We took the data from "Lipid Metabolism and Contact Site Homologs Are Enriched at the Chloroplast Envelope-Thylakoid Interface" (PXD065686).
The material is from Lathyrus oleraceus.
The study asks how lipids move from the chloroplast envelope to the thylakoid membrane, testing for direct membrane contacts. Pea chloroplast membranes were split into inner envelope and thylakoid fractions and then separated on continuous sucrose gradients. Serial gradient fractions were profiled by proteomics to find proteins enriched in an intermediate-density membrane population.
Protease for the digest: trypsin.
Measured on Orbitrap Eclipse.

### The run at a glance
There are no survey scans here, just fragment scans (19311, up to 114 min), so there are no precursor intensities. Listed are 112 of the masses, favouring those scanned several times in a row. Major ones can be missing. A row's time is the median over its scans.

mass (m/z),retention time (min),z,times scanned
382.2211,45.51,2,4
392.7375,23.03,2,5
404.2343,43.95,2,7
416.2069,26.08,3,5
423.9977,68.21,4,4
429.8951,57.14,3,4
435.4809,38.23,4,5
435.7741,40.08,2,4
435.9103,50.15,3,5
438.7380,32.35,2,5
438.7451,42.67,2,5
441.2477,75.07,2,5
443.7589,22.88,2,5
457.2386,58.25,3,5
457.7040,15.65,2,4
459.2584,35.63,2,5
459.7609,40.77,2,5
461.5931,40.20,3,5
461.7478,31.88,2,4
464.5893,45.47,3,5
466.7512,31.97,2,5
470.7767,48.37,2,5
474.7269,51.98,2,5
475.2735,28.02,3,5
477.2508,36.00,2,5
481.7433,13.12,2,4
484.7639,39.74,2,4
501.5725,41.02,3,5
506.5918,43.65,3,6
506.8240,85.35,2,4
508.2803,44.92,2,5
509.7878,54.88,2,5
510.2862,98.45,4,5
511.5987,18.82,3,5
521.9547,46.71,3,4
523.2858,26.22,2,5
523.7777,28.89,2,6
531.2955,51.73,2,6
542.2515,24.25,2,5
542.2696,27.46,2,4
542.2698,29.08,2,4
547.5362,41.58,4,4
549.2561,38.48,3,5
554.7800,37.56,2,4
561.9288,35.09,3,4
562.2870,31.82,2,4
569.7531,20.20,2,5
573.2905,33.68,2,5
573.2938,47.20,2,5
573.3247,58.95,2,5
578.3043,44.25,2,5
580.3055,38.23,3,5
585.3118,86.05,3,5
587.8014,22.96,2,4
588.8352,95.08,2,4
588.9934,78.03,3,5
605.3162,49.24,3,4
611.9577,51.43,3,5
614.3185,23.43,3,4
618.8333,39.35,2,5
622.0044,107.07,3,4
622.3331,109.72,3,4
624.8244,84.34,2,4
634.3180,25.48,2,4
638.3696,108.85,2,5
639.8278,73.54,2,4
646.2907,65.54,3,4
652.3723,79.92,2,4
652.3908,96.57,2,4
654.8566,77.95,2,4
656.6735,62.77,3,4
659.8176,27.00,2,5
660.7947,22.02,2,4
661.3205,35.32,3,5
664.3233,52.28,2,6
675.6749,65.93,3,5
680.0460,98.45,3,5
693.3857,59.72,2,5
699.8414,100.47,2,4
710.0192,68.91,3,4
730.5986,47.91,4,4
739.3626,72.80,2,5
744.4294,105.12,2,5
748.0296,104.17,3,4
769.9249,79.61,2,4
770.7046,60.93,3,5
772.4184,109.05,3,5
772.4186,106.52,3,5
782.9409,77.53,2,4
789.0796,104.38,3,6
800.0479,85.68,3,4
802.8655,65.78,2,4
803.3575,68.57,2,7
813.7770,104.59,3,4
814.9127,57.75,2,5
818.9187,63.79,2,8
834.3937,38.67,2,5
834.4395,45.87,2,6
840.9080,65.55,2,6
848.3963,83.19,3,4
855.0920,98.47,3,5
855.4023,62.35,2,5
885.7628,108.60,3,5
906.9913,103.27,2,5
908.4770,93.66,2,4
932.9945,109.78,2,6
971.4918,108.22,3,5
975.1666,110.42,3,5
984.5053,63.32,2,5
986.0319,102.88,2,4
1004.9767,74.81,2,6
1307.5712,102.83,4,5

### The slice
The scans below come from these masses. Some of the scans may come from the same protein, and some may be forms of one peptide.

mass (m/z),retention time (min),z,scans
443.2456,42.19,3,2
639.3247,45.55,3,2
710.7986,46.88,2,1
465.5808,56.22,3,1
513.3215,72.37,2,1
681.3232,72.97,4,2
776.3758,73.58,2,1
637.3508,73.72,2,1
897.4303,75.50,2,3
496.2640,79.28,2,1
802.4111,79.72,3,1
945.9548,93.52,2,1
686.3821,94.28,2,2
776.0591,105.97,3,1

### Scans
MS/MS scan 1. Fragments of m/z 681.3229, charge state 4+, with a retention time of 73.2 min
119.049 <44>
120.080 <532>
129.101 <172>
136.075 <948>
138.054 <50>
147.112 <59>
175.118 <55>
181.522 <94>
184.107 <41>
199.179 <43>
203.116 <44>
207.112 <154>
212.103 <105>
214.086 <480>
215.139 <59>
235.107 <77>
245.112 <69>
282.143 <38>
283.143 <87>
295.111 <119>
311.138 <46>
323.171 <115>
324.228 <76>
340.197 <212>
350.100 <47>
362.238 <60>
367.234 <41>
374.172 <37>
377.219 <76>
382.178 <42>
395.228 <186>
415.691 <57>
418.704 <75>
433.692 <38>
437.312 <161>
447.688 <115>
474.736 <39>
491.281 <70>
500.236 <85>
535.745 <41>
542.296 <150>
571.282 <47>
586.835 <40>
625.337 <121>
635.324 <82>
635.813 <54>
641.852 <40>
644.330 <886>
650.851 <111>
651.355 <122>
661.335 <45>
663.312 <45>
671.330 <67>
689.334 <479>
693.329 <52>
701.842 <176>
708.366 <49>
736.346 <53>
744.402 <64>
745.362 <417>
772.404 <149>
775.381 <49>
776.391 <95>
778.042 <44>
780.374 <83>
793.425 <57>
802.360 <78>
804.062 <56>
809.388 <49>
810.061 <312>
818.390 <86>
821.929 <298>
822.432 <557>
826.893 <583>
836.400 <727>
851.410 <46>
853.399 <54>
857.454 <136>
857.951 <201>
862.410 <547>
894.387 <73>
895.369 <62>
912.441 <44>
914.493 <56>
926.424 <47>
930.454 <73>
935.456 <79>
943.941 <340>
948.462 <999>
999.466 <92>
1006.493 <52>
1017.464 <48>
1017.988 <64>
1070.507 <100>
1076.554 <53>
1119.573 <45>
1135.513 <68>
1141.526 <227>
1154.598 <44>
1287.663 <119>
Annotation:
120.080: immonium F
129.101: y(1)-H2O
136.075: immonium Y
147.112: y(1)
184.107: int PN-CO
207.112: int YA-CO
212.103: int PN
235.107: int YA
282.143: int PPS
283.143: int FY-CO
295.111: b(2)
311.138: int FY
340.197: int PNK
362.238: y(3)
382.178: y(7)-NH3(2+)
395.228: int PPSI
474.736: y(9)(2+)
491.281: y(4)
542.296: int PPSIF
625.337: b(6)-CH4SO
635.324: y(12)-H2O(2+)
635.813: y(12)-NH3(2+)
644.330: y(12)(2+)
661.335: a(6)
671.330: b(6)-H2O
689.334: b(6)
701.842: y(13)(2+)
745.362: y(14)(2+)
772.404: b(7)-CH4SO
780.374: y(7)
810.061: y(22)(3+)
818.390: b(7)-H2O
826.893: y(15)(2+)
836.400: b(7)
851.410: y(8)
853.399: y(16)-H2O(2+)
862.410: y(16)(2+)
930.454: y(9)-H2O
943.941: y(17)(2+)
948.462: y(9)
999.466: b(8)
1070.507: b(9)
1076.554: y(10)
1287.663: y(12)
Match: FM(+15.99)PPSIFYAYSDPNKPASSDESKK (firm)
Source protein: Rieske domain-containing protein (KIW84_071846, A0A9D4VJC8)

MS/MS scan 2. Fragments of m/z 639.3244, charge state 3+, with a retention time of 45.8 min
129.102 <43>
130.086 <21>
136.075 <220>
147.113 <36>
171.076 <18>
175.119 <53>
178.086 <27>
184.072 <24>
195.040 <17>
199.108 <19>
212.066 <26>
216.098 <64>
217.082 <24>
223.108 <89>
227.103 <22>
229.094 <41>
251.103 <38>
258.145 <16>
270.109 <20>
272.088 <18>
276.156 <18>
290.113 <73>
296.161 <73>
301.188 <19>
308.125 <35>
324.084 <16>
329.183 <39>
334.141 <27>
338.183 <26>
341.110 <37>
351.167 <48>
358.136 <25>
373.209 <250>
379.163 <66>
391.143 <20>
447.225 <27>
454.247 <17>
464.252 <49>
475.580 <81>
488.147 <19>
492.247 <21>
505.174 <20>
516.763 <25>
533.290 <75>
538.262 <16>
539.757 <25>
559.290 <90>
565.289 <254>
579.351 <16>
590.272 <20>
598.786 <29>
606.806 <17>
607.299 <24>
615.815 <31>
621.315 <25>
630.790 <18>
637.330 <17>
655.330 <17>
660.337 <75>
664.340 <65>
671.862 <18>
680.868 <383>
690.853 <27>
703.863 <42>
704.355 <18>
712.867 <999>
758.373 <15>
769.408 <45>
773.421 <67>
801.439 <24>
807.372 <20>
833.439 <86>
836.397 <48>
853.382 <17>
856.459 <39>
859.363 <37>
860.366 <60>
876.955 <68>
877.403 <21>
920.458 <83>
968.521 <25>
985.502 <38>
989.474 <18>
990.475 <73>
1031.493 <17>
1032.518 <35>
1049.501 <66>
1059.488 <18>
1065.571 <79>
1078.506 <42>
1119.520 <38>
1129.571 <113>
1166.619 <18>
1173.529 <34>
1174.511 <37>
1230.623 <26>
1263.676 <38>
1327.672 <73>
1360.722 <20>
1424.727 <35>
Annotation:
136.075: immonium Y
175.119: y(1)
199.108: int PT
216.098: int SGA
223.108: a(2)
251.103: b(2)
258.145: int KE
290.113: b(3)-H2O
296.161: int PPT
308.125: b(3)
329.183: int SGAL
351.167: a(4)
379.163: b(4)
464.252: a(5)
492.247: b(5)
516.763: y(8)(2+)
533.290: y(9)-CH4SO(2+)
565.289: y(9)(2+)
606.806: y(10)-H2O(2+)
607.299: y(10)-NH3(2+)
615.815: y(10)(2+)
655.330: y(11)-H2O(2+)
664.340: y(11)(2+)
680.868: y(12)-CH4SO(2+)
703.863: y(12)-H2O(2+)
704.355: y(12)-NH3(2+)
712.867: y(12)(2+)
769.408: y(13)(2+)
801.439: y(15)-CH4SO(2+)
807.372: y(6)
833.439: y(15)(2+)
876.955: y(16)(2+)
968.521: y(8)-CH4SO
1032.518: y(8)
1065.571: y(9)-CH4SO
1129.571: y(9)
1166.619: y(10)-CH4SO
1230.623: y(10)
1263.676: y(11)-CH4SO
1327.672: y(11)
1360.722: y(12)-CH4SO
1424.727: y(12)
Match: YSGALPPTPPKEQLM(+15.99)DR (firm)
Source protein: Rieske domain-containing protein (KIW84_071846, A0A9D4VJC8)
Likely co-fragmented peptide: NNEM(+15.99)LTWPEK (2+), giving y(1) 147.113, b(2) 229.094, y(2) 276.156, b(3) 358.136, y(3) 373.209, b(4) 505.174, y(4) 559.290, y(5) 660.337, y(6) 773.421, y(7) 920.458, y(8) 1049.501

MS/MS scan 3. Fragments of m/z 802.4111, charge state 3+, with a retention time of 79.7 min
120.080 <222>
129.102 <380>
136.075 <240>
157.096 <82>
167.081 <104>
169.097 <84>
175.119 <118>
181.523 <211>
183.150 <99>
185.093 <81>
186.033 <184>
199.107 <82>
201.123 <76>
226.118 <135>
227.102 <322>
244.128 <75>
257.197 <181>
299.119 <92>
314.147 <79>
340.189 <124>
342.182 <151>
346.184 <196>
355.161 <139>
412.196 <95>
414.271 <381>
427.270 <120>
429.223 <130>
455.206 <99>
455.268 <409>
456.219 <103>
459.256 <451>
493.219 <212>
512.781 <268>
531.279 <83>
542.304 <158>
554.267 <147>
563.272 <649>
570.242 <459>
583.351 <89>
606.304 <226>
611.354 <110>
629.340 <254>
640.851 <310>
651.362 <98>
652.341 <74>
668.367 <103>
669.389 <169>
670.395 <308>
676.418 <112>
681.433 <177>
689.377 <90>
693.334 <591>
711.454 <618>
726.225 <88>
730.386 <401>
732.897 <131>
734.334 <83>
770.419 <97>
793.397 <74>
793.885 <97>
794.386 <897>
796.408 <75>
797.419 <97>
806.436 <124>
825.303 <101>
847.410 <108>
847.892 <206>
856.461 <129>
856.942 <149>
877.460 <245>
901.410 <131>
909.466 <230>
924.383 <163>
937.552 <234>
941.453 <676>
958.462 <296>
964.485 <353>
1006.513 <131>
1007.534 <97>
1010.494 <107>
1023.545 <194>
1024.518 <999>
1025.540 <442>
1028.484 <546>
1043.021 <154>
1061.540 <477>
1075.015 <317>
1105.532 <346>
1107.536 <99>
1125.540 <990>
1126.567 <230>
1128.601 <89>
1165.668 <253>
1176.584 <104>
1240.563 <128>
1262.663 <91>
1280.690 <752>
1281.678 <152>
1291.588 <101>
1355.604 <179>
Annotation:
120.080: immonium F
129.102: b(2)(2+)
157.096: int PS-CO
167.081: int PS-H2O
175.119: y(1)
185.093: int PS
199.107: int PE-CO
201.123: int SL
227.102: int PE
257.197: b(2)
340.189: int IPE
342.182: int PPF
346.184: y(3)
429.223: y(4)-CH4SO
455.268: int PPFI
493.219: y(4)
542.304: y(5)-CH4SO
554.267: y(10)-H2O(2+)
563.272: y(10)(2+)
570.242: int PEIDD
606.304: y(5)
629.340: y(6)-CH4SO
640.851: b(11)(2+)
689.377: b(12)(2+)
693.334: y(6)
711.454: b(6)
730.386: y(7)-CH4SO
732.897: b(13)(2+)
794.386: y(7)
796.408: precursor-H2O(3+)
797.419: b(14)-H2O(2+)
806.436: b(14)(2+)
847.892: y(15)(2+)
856.942: b(15)(2+)
877.460: y(8)-CH4SO
937.552: b(8)
941.453: y(8)
964.485: y(9)-CH4SO
1028.484: y(9)
1043.021: y(19)-CH4SO(2+)
1061.540: y(10)-CH4SO
1075.015: y(19)(2+)
1107.536: y(10)-H2O
1125.540: y(10)
1165.668: b(10)
1240.563: y(11)
1262.663: b(11)-H2O
1280.690: b(11)
1291.588: y(12)-CH4SO
1355.604: y(12)
Match: KKPPFIPEIDDPSFTSLM(+15.99)GNR (firm)
Source protein: Rieske domain-containing protein (KIW84_071846, A0A9D4VJC8)

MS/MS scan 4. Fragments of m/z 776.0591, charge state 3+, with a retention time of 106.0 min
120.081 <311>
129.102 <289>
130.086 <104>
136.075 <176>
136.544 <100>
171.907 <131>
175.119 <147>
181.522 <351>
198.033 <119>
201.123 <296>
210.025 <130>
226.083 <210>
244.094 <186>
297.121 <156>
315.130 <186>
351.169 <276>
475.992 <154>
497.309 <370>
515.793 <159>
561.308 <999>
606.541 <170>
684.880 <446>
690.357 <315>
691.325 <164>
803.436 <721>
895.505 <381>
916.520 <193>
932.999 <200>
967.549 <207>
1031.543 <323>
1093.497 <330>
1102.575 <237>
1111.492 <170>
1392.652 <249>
Annotation:
120.081: immonium F
129.102: y(1)-H2O
130.086: y(1)-NH3
136.075: immonium Y
226.083: b(2)-H2O
244.094: b(2)
297.121: b(3)-H2O
315.130: b(3)
351.169: y(3)
497.309: y(5)-CH4SO
561.308: y(5)
690.357: y(6)
803.436: y(7)
916.520: y(8)
932.999: y(17)(2+)
967.549: y(9)-CH4SO
1031.543: y(9)
1093.497: b(10)-H2O
1102.575: y(10)
1111.492: b(10)
1392.652: b(13)-H2O
Match: ENAFSYDKGVLADILEPIM(+15.99)GK (firm)
Source protein: Cytochrome P450 97B1, chloroplastic (CYP97B1, Q43078)

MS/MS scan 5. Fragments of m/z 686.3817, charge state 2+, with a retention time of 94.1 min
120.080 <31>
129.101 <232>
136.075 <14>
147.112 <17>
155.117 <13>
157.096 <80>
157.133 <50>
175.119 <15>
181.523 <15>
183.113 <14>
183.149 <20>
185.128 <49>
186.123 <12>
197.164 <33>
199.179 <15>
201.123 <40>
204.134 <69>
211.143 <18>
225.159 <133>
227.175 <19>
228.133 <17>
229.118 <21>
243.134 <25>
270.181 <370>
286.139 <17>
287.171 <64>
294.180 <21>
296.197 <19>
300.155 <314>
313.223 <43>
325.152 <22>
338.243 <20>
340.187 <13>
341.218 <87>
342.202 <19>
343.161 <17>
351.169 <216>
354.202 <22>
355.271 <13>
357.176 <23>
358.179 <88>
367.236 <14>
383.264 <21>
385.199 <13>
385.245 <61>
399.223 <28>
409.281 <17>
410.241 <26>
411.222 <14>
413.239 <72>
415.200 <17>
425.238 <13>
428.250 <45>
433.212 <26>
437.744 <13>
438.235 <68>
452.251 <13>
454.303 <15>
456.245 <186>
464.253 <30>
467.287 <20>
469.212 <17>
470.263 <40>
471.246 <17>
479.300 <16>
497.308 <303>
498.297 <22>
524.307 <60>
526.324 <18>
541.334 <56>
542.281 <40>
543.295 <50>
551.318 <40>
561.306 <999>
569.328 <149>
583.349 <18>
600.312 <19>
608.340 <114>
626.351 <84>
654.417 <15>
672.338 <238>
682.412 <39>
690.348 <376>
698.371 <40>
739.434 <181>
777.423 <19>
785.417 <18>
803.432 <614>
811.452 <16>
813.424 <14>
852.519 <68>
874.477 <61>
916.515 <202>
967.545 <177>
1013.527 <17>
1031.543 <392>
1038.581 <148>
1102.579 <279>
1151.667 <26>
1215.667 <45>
Relative to scan 4, the neutral mass is about 954.41 Da lighter. Recurring here: scan 4's y(3), y(5), y(6), y(7), y(8), y(9) and y(10).
Annotation:
129.101: a(2)
147.112: y(1)
157.096: b(2)
157.133: int LA-CO
183.149: int PI-CO
185.128: int LA
186.123: y(2)-H2O
199.179: int IL-CO
201.123: int DI-CO
204.134: y(2)
211.143: int PI
227.175: int IL
229.118: int DI
243.134: int LE
270.181: b(3)
287.171: y(3)-CH4SO
300.155: int LAD
313.223: a(4)
340.187: int LEP
341.218: b(4)
342.202: int DIL
351.169: y(3)
358.179: int PIM(+15.99)
399.223: int VLAD
413.239: int LADI
415.200: int PIM(+15.99)G
428.250: a(5)
438.235: b(5)-H2O
456.245: b(5)
464.253: y(4)
471.246: int DILE
497.308: y(5)-CH4SO
541.334: a(6)
551.318: b(6)-H2O
561.306: y(5)
569.328: b(6)
608.340: y(11)(2+)
626.351: y(6)-CH4SO
654.417: a(7)
672.338: y(6)-H2O
682.412: b(7)
690.348: y(6)
739.434: y(7)-CH4SO
785.417: y(7)-H2O
803.432: y(7)
811.452: b(8)
852.519: y(8)-CH4SO
916.515: y(8)
967.545: y(9)-CH4SO
1013.527: y(9)-H2O
1031.543: y(9)
1038.581: y(10)-CH4SO
1102.579: y(10)
1151.667: y(11)-CH4SO
1215.667: y(11)
Match: GVLADILEPIM(+15.99)GK (firm)
Source protein: Cytochrome P450 97B1, chloroplastic (CYP97B1, Q43078)

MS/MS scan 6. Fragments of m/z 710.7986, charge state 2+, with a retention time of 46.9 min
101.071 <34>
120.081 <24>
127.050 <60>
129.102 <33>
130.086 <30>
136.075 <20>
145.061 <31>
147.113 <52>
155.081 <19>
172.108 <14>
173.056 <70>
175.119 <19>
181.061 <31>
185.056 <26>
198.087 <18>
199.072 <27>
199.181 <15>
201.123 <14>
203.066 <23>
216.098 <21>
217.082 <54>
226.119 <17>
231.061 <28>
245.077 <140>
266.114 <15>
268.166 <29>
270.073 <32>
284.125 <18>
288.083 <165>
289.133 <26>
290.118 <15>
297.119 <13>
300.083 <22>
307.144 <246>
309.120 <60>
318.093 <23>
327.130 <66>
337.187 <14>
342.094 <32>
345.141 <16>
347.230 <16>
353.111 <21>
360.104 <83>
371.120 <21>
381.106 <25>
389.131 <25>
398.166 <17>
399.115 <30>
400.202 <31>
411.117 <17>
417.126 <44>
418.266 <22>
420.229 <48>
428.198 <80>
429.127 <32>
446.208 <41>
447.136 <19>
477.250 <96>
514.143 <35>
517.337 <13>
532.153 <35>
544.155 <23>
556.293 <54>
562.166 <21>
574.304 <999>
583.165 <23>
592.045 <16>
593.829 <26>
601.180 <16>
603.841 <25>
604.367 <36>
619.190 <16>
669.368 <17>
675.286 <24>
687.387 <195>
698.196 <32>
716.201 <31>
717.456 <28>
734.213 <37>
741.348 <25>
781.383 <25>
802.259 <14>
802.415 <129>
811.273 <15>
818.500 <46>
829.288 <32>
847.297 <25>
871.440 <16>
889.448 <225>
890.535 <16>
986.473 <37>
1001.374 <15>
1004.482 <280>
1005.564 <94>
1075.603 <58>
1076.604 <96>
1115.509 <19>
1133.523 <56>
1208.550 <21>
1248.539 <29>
Annotation:
129.102: y(1)-H2O
130.086: y(1)-NH3
145.061: a(2)
147.113: y(1)
155.081: int PG
173.056: b(2)
185.056: int DS-H2O
203.066: int DS
217.082: int DE-CO
231.061: int DD
245.077: int DE
268.166: int LPG
270.073: b(3)-H2O
288.083: b(3)
289.133: y(2)-H2O
290.118: y(2)-NH3
300.083: int DSD-H2O
307.144: y(2)
318.093: int DSD
342.094: int DDE-H2O
360.104: int DDE
389.131: a(4)
399.115: b(4)-H2O
417.126: b(4)
420.229: y(3)
428.198: int PGLC(+57.02)
447.136: int DEDS
477.250: y(4)
514.143: b(5)-H2O
532.153: b(5)
574.304: y(5)
601.180: b(6)-H2O
619.190: b(6)
687.387: y(6)
716.201: b(7)-H2O
734.213: b(7)
802.415: y(7)
829.288: b(8)-H2O
847.297: b(8)
871.440: y(8)-H2O
889.448: y(8)
1001.374: b(10)
1004.482: y(9)
1115.509: y(10)-H2O
1133.523: y(10)
1248.539: y(11)
Match: GDDEDSDLPGLC(+57.02)K (firm)
Source protein: ARC6 IMS domain-containing protein (KIW84_060142, A0A9D4W021)

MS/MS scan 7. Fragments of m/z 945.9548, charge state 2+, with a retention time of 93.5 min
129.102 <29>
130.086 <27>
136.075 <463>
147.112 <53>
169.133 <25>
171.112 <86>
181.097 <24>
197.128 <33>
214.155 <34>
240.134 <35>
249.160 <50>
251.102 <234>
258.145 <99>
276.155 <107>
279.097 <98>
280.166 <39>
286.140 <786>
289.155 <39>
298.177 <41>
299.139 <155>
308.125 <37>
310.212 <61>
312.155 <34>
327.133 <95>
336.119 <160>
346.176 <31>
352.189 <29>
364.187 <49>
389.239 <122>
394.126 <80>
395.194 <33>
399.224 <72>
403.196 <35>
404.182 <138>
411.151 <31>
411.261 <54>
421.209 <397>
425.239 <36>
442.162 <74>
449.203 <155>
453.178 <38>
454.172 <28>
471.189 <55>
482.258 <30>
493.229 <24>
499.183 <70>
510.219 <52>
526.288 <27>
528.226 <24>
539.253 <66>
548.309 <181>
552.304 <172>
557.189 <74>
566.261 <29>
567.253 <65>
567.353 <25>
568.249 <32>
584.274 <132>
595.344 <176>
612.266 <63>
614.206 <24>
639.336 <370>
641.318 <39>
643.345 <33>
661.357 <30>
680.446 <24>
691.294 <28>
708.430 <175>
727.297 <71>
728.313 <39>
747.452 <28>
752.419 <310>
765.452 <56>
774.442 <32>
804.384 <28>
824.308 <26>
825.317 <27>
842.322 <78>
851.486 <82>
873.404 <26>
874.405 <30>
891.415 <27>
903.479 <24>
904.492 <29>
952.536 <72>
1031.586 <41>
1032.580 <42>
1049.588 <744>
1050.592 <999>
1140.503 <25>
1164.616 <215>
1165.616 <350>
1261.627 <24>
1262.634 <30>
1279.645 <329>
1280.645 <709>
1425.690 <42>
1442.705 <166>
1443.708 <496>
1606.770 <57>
Annotation:
129.102: y(1)-H2O
130.086: y(1)-NH3
136.075: immonium Y
147.112: y(1)
171.112: b(2)
251.102: int SY
258.145: a(3)
276.155: y(2)
279.097: int DY
280.166: int PTV-H2O
286.140: b(3)
298.177: int PTV
299.139: int YY-CO
327.133: int YY
336.119: int GDY
346.176: int LSY-H2O
364.187: int LSY
389.239: y(3)
394.126: int YDD
411.261: int PTVL
421.209: a(4)
442.162: int DYY
449.203: b(4)
493.229: int SYLE
499.183: int GDYY
552.304: y(4)
557.189: int DYYD
584.274: a(5)
612.266: b(5)
639.336: y(5)
661.357: int PTVLSY
727.297: b(6)
752.419: y(6)
824.308: b(7)-H2O
825.317: b(7)-H2O+i
842.322: b(7)
851.486: y(7)
952.536: y(8)
1031.586: y(9)-H2O
1049.588: y(9)
1164.616: y(10)
1261.627: y(11)-H2O
1262.634: y(11)-H2O+i
1279.645: y(11)
1425.690: y(12)-NH3
1442.705: y(12)
Match: LGDYYDDPTVLSYLEK (firm)
Source protein: ARC6 IMS domain-containing protein (KIW84_060142, A0A9D4W021)

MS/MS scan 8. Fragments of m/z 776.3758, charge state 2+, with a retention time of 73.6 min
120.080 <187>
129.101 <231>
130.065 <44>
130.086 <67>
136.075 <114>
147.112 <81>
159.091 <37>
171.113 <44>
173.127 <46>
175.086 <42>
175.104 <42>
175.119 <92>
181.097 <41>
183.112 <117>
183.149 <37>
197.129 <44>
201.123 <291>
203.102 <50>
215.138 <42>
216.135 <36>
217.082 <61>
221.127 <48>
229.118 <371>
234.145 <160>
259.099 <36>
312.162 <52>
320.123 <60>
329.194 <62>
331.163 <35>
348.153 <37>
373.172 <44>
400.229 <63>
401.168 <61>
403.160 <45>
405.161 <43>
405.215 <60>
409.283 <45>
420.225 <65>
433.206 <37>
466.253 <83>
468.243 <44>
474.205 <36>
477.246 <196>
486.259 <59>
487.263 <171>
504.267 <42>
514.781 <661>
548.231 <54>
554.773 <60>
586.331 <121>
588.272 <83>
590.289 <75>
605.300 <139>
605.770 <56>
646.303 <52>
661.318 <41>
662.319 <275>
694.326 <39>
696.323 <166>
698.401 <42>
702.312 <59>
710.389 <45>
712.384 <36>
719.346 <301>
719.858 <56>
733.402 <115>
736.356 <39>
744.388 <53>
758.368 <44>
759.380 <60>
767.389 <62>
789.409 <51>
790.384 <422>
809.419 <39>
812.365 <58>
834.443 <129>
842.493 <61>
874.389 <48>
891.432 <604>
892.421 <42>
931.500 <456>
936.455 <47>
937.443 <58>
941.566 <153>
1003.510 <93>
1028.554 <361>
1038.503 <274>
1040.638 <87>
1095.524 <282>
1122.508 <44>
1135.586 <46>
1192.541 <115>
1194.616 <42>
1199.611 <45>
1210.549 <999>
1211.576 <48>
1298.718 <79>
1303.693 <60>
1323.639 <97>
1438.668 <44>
Annotation:
120.080: immonium F
129.101: y(1)-H2O
130.086: y(1)-NH3
147.112: y(1)
159.091: immonium W
201.123: a(2)
216.135: y(2)-H2O
229.118: b(2)
234.145: y(2)
320.123: int N(+0.98)GF
401.168: int DIN(+0.98)G
420.225: y(3)
433.206: int IN(+0.98)GF
477.246: y(4)
588.272: y(5)-NH3
605.300: y(5)
661.318: b(6)
662.319: y(12)(2+)
719.346: y(6)
790.384: y(7)
891.432: y(8)
1038.503: y(9)
1095.524: y(10)
1192.541: y(11)-H2O
1210.549: y(11)
1323.639: y(12)
1438.668: y(13)
Match: LDIN(+0.98)GFTANQGWSK (firm)
Source protein: Rieske domain-containing protein (KIW84_071846, A0A9D4VJC8)

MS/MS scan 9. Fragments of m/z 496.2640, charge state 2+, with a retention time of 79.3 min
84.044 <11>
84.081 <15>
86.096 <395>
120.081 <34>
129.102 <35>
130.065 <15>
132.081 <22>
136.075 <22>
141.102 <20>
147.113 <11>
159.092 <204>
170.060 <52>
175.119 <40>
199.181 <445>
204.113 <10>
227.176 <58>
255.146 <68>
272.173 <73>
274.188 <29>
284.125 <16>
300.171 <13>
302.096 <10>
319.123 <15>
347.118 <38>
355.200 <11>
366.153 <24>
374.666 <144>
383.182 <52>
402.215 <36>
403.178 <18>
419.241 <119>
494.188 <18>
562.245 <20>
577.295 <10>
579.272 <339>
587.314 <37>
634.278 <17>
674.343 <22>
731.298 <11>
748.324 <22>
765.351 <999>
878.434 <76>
Annotation:
86.096: immonium L/I
120.081: immonium F
159.092: immonium W
175.119: y(1)
199.181: a(2)
227.176: b(2)
255.146: y(2)-NH3
272.173: y(2)
300.171: int IW
319.123: int WC(+57.02)-CO
347.118: int WC(+57.02)
374.666: y(5)-NH3(2+)
383.182: y(5)(2+)
402.215: y(3)-NH3
419.241: y(3)
494.188: int WC(+57.02)F
562.245: y(4)-NH3
579.272: y(4)
748.324: y(5)-NH3
765.351: y(5)
878.434: y(6)
Match: LIWC(+57.02)FPR (firm)
Source protein: Rieske domain-containing protein (KIW84_071846, A0A9D4VJC8)

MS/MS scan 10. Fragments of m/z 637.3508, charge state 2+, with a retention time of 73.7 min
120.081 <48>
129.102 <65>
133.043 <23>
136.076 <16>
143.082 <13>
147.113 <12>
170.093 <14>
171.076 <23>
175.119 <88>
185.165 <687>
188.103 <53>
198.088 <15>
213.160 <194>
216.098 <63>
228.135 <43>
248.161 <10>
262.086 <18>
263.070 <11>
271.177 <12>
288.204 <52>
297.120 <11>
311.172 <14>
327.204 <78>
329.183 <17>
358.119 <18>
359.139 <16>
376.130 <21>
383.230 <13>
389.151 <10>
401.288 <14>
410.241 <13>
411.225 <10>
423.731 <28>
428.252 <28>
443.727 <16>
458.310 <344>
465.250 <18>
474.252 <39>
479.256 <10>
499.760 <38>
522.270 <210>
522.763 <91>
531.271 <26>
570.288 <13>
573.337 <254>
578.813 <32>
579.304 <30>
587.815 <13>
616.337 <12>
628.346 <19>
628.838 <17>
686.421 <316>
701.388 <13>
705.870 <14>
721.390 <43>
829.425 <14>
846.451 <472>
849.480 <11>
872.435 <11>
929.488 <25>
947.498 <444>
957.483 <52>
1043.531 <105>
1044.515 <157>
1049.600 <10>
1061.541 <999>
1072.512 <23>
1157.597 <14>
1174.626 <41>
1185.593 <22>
Annotation:
133.043: immonium C(cam)
175.119: y(1)
185.165: a(2)
188.103: int NT-CO
198.088: int NT-H2O
213.160: b(2)
216.098: int NT
228.135: int IN
262.086: int TC(+57.02)
271.177: y(2)-NH3
288.204: y(2)
311.172: int INT-H2O
327.204: b(3)
329.183: int INT
358.119: int NTC(+57.02)-H2O
376.130: int NTC(+57.02)
389.151: int C(+57.02)LD
401.288: y(3)
410.241: b(4)-H2O
411.225: b(4)-NH3
423.731: y(7)(2+)
428.252: b(4)
458.310: y(4)
465.250: y(8)-H2O(2+)
474.252: y(8)(2+)
522.270: y(9)-H2O(2+)
522.763: y(9)-NH3(2+)
531.271: y(9)(2+)
573.337: y(5)
578.813: y(10)-H2O(2+)
579.304: y(10)-NH3(2+)
587.815: y(10)(2+)
628.346: precursor-H2O(2+)
628.838: precursor-NH3(2+)
686.421: y(6)
829.425: y(7)-NH3
846.451: y(7)
929.488: y(8)-H2O
947.498: y(8)
1043.531: y(9)-H2O
1044.515: y(9)-NH3
1061.541: y(9)
1157.597: y(10)-NH3
1174.626: y(10)
Match: VINTC(+57.02)LDGLIR (firm)
Source protein: Cytochrome P450 97B1, chloroplastic (CYP97B1, Q43078)

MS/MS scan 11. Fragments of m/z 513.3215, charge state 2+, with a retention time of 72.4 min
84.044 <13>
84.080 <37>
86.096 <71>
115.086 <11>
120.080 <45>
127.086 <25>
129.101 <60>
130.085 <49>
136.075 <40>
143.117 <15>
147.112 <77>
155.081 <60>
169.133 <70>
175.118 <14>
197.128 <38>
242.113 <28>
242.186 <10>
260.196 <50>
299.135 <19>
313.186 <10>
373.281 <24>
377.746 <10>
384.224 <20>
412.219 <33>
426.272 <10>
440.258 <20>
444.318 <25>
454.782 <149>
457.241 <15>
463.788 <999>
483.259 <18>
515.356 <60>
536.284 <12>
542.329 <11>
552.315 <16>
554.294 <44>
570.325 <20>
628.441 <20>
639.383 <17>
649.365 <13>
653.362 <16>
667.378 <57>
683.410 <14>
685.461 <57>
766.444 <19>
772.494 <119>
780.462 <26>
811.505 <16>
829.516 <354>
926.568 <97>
Annotation:
84.080: immonium K-NH3
86.096: immonium L/I
127.086: int PG-CO
129.101: y(1)-H2O
130.085: y(1)-NH3
147.112: y(1)
155.081: int PG
169.133: a(2)
197.128: b(2)
242.113: int PGS
242.186: y(2)-H2O
260.196: y(2)
299.135: int PGSG
313.186: int GIAA
373.281: y(3)
377.746: y(8)-H2O(2+)
412.219: int PGSGI
444.318: y(4)
454.782: y(10)-H2O(2+)
463.788: y(10)(2+)
483.259: int PGSGIA
515.356: y(5)
628.441: y(6)
653.362: b(8)
685.461: y(7)
766.444: b(9)
772.494: y(8)
811.505: y(9)-H2O
829.516: y(9)
926.568: y(10)
Match: VPGSGIAALLK (firm)
Source protein: Prohibitin (KIW84_073807, A0A9D4VPM9)

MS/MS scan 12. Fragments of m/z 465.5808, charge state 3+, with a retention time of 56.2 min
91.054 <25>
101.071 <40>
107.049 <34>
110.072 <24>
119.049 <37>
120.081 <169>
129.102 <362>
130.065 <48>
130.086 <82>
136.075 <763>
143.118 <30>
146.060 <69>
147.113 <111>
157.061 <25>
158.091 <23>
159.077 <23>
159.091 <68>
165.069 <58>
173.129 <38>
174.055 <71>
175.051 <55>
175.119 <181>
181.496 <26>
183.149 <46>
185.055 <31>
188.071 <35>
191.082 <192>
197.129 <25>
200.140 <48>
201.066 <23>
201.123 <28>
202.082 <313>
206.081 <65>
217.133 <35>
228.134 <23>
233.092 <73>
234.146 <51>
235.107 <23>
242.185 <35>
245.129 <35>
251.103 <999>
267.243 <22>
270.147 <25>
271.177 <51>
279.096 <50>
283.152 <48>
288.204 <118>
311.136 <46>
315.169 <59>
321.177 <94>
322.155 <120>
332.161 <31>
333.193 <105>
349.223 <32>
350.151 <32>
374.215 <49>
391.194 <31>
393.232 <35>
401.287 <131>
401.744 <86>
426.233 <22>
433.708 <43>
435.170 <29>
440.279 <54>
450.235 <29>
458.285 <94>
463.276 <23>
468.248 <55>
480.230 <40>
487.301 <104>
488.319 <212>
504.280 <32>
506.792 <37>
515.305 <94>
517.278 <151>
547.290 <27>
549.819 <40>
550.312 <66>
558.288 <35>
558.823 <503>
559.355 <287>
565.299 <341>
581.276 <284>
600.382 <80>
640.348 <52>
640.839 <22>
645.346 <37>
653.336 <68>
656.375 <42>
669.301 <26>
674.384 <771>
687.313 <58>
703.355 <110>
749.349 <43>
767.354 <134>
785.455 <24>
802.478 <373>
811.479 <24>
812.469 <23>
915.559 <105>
Annotation:
136.075: immonium Y
158.091: y(1)-NH3
159.077: int AS
173.129: int SL-CO
175.119: y(1)
200.140: int NL-CO
201.123: int SL
202.082: int SN
228.134: int NL
242.185: int LK
251.103: a(2)
271.177: y(2)-NH3
279.096: b(2)
288.204: y(2)
315.169: int SNL
393.232: y(7)-NH3(2+)
401.287: y(3)
401.744: y(7)(2+)
458.285: y(8)(2+)
488.319: y(4)
506.792: y(9)-NH3(2+)
515.305: y(9)(2+)
549.819: y(10)-H2O(2+)
550.312: y(10)-NH3(2+)
558.823: y(10)(2+)
559.355: y(5)
640.348: y(11)(2+)
656.375: y(6)-H2O
674.384: y(6)
785.455: y(7)-NH3
802.478: y(7)
915.559: y(8)
Match: DYSNLKDASLLR (firm)
Source protein: Cytochrome P450 97B1, chloroplastic (CYP97B1, Q43078)

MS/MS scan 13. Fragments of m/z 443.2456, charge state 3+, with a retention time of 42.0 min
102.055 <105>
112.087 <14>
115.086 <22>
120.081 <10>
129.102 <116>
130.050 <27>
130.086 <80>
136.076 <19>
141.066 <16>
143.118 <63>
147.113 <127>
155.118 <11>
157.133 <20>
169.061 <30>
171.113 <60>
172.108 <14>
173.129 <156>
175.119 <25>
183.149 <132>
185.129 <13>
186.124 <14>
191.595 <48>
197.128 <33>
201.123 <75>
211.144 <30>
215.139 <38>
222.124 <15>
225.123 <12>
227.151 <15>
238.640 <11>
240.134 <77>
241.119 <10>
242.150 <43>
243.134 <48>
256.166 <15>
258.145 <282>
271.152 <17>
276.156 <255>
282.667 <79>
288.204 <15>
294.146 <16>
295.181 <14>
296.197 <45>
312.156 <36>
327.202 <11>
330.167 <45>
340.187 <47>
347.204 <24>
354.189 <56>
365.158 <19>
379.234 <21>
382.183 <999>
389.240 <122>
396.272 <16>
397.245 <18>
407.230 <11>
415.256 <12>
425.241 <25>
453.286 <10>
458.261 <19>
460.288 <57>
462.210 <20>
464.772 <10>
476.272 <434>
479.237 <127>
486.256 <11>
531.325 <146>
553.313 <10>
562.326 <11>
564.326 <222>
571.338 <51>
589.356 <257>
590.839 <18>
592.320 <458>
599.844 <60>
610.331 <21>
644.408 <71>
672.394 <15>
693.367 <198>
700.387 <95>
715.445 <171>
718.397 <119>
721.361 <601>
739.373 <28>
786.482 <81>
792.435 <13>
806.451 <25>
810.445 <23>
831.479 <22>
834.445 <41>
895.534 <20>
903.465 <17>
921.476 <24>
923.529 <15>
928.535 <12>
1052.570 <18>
Annotation:
102.055: a(1)
112.087: immonium R-NH3
129.102: y(1)-H2O
130.086: y(1)-NH3
147.113: y(1)
169.061: b(2)-H2O
173.129: int LS-CO
183.149: int PL-CO
191.595: b(4)-H2O(2+)
201.123: int LS
211.144: int PL
215.139: int LE-CO
225.123: int LE-H2O
238.640: y(4)(2+)
243.134: int LE
258.145: y(2)-H2O
271.152: int GGR
276.156: y(2)
295.181: y(5)(2+)
312.156: int ELS-H2O
330.167: int ELS
340.187: int PLE
382.183: b(4)-H2O
389.240: y(3)
458.261: y(4)-H2O
464.772: y(8)(2+)
476.272: y(4)
479.237: b(5)-H2O
562.326: y(10)-H2O(2+)
571.338: y(10)(2+)
589.356: y(5)
590.839: y(11)-H2O(2+)
592.320: b(6)-H2O
599.844: y(11)(2+)
610.331: b(6)
700.387: y(6)-H2O
718.397: y(6)
721.361: b(7)-H2O
739.373: b(7)
831.479: y(7)
834.445: b(8)-H2O
921.476: b(9)-H2O
928.535: y(8)
1052.570: b(10)
Match: EGGRPLELSIEK (firm)
Source protein: Rieske domain-containing protein (KIW84_071846, A0A9D4VJC8)

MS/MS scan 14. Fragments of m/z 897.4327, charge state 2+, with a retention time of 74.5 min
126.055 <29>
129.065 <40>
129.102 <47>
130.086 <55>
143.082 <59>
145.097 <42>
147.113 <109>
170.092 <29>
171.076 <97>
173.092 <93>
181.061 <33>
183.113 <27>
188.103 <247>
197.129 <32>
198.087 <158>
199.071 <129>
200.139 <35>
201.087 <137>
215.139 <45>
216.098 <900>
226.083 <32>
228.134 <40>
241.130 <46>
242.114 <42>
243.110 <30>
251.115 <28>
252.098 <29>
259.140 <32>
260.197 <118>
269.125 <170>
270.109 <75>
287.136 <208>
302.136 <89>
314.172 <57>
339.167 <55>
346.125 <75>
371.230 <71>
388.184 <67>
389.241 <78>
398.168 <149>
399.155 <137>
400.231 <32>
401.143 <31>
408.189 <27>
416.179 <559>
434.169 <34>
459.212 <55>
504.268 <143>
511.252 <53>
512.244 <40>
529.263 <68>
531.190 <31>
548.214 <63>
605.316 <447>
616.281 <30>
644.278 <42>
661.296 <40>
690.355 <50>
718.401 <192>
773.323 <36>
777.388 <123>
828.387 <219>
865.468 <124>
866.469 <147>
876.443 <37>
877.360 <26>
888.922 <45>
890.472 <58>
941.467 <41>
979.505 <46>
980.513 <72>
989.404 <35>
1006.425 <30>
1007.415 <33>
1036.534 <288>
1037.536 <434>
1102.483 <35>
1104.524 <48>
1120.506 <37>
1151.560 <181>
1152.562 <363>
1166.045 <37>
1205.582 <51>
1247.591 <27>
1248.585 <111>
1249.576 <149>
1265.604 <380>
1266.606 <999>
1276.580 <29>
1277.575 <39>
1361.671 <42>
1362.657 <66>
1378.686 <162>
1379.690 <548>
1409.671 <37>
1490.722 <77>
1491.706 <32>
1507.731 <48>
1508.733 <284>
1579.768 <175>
Annotation:
129.102: y(1)-H2O
130.086: y(1)-NH3
145.097: int TA-CO
147.113: y(1)
173.092: int TA
188.103: a(2)
197.129: int IT-H2O
198.087: b(2)-H2O
199.071: b(2)-NH3
200.139: int IN-CO
201.087: int AE
215.139: int IT
216.098: b(2)
228.134: int IN
259.140: a(3)
260.197: y(2)
269.125: b(3)-H2O
270.109: b(3)-NH3
287.136: b(3)
302.136: int TAE
314.172: int AEI
346.125: int TDE
371.230: y(3)-H2O
388.184: a(4)
389.241: y(3)
398.168: b(4)-H2O
399.155: b(4)-NH3
401.143: int NDGN
416.179: b(4)
434.169: int DGNF
459.212: int ITDE
504.268: y(4)
511.252: b(5)-H2O
529.263: b(5)
605.316: y(5)
718.401: y(6)
865.468: y(7)
888.922: precursor-NH3(2+)
979.505: y(8)
1036.534: y(9)
1151.560: y(10)
1247.591: y(11)-H2O
1248.585: y(11)-NH3
1265.604: y(11)
1361.671: y(12)-NH3
1378.686: y(12)
1507.731: y(13)
Match: NTAEINDGNFITDEIK (firm)
Source protein: ARC6 IMS domain-containing protein (KIW84_060142, A0A9D4W021)

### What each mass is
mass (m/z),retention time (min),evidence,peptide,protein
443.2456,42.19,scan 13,EGGRPLELSIEK,Rieske domain-containing protein (A0A9D4VJC8)
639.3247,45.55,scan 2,YSGALPPTPPKEQLM(+15.99)DR,Rieske domain-containing protein (A0A9D4VJC8)
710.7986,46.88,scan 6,GDDEDSDLPGLC(+57.02)K,ARC6 IMS domain-containing protein (A0A9D4W021)
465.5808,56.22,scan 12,DYSNLKDASLLR,CYP97B1
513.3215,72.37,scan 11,VPGSGIAALLK,Prohibitin (A0A9D4VPM9)
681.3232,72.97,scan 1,FM(+15.99)PPSIFYAYSDPNKPASSDESKK,Rieske domain-containing protein (A0A9D4VJC8)
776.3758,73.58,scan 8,LDIN(+0.98)GFTANQGWSK,Rieske domain-containing protein (A0A9D4VJC8)
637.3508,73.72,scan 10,VINTC(+57.02)LDGLIR,CYP97B1
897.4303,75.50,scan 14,NTAEINDGNFITDEIK,ARC6 IMS domain-containing protein (A0A9D4W021)
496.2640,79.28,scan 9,LIWC(+57.02)FPR,Rieske domain-containing protein (A0A9D4VJC8)
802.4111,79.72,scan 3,KKPPFIPEIDDPSFTSLM(+15.99)GNR,Rieske domain-containing protein (A0A9D4VJC8)
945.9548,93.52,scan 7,LGDYYDDPTVLSYLEK,ARC6 IMS domain-containing protein (A0A9D4W021)
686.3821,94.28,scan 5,GVLADILEPIM(+15.99)GK,CYP97B1
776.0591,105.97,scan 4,ENAFSYDKGVLADILEPIM(+15.99)GK,CYP97B1

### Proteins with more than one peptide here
- Scans 1, 2, 3, 8, 9 and 13: 6 peptides of Rieske domain-containing protein (KIW84_071846, A0A9D4VJC8). These scans cover residues 215-235, 274-299, 302-325, 348-354 and 434-450 of its 534 residues.
- Scans 4, 5, 10 and 12: 4 peptides of Cytochrome P450 97B1, chloroplastic (CYP97B1, Q43078). These scans cover residues 142-162, 298-308 and 326-337 of its 552 residues.
- Scans 6, 7 and 14: 3 peptides of ARC6 IMS domain-containing protein (KIW84_060142, A0A9D4W021). These scans cover residues 453-465, 489-504 and 592-607 of its 794 residues.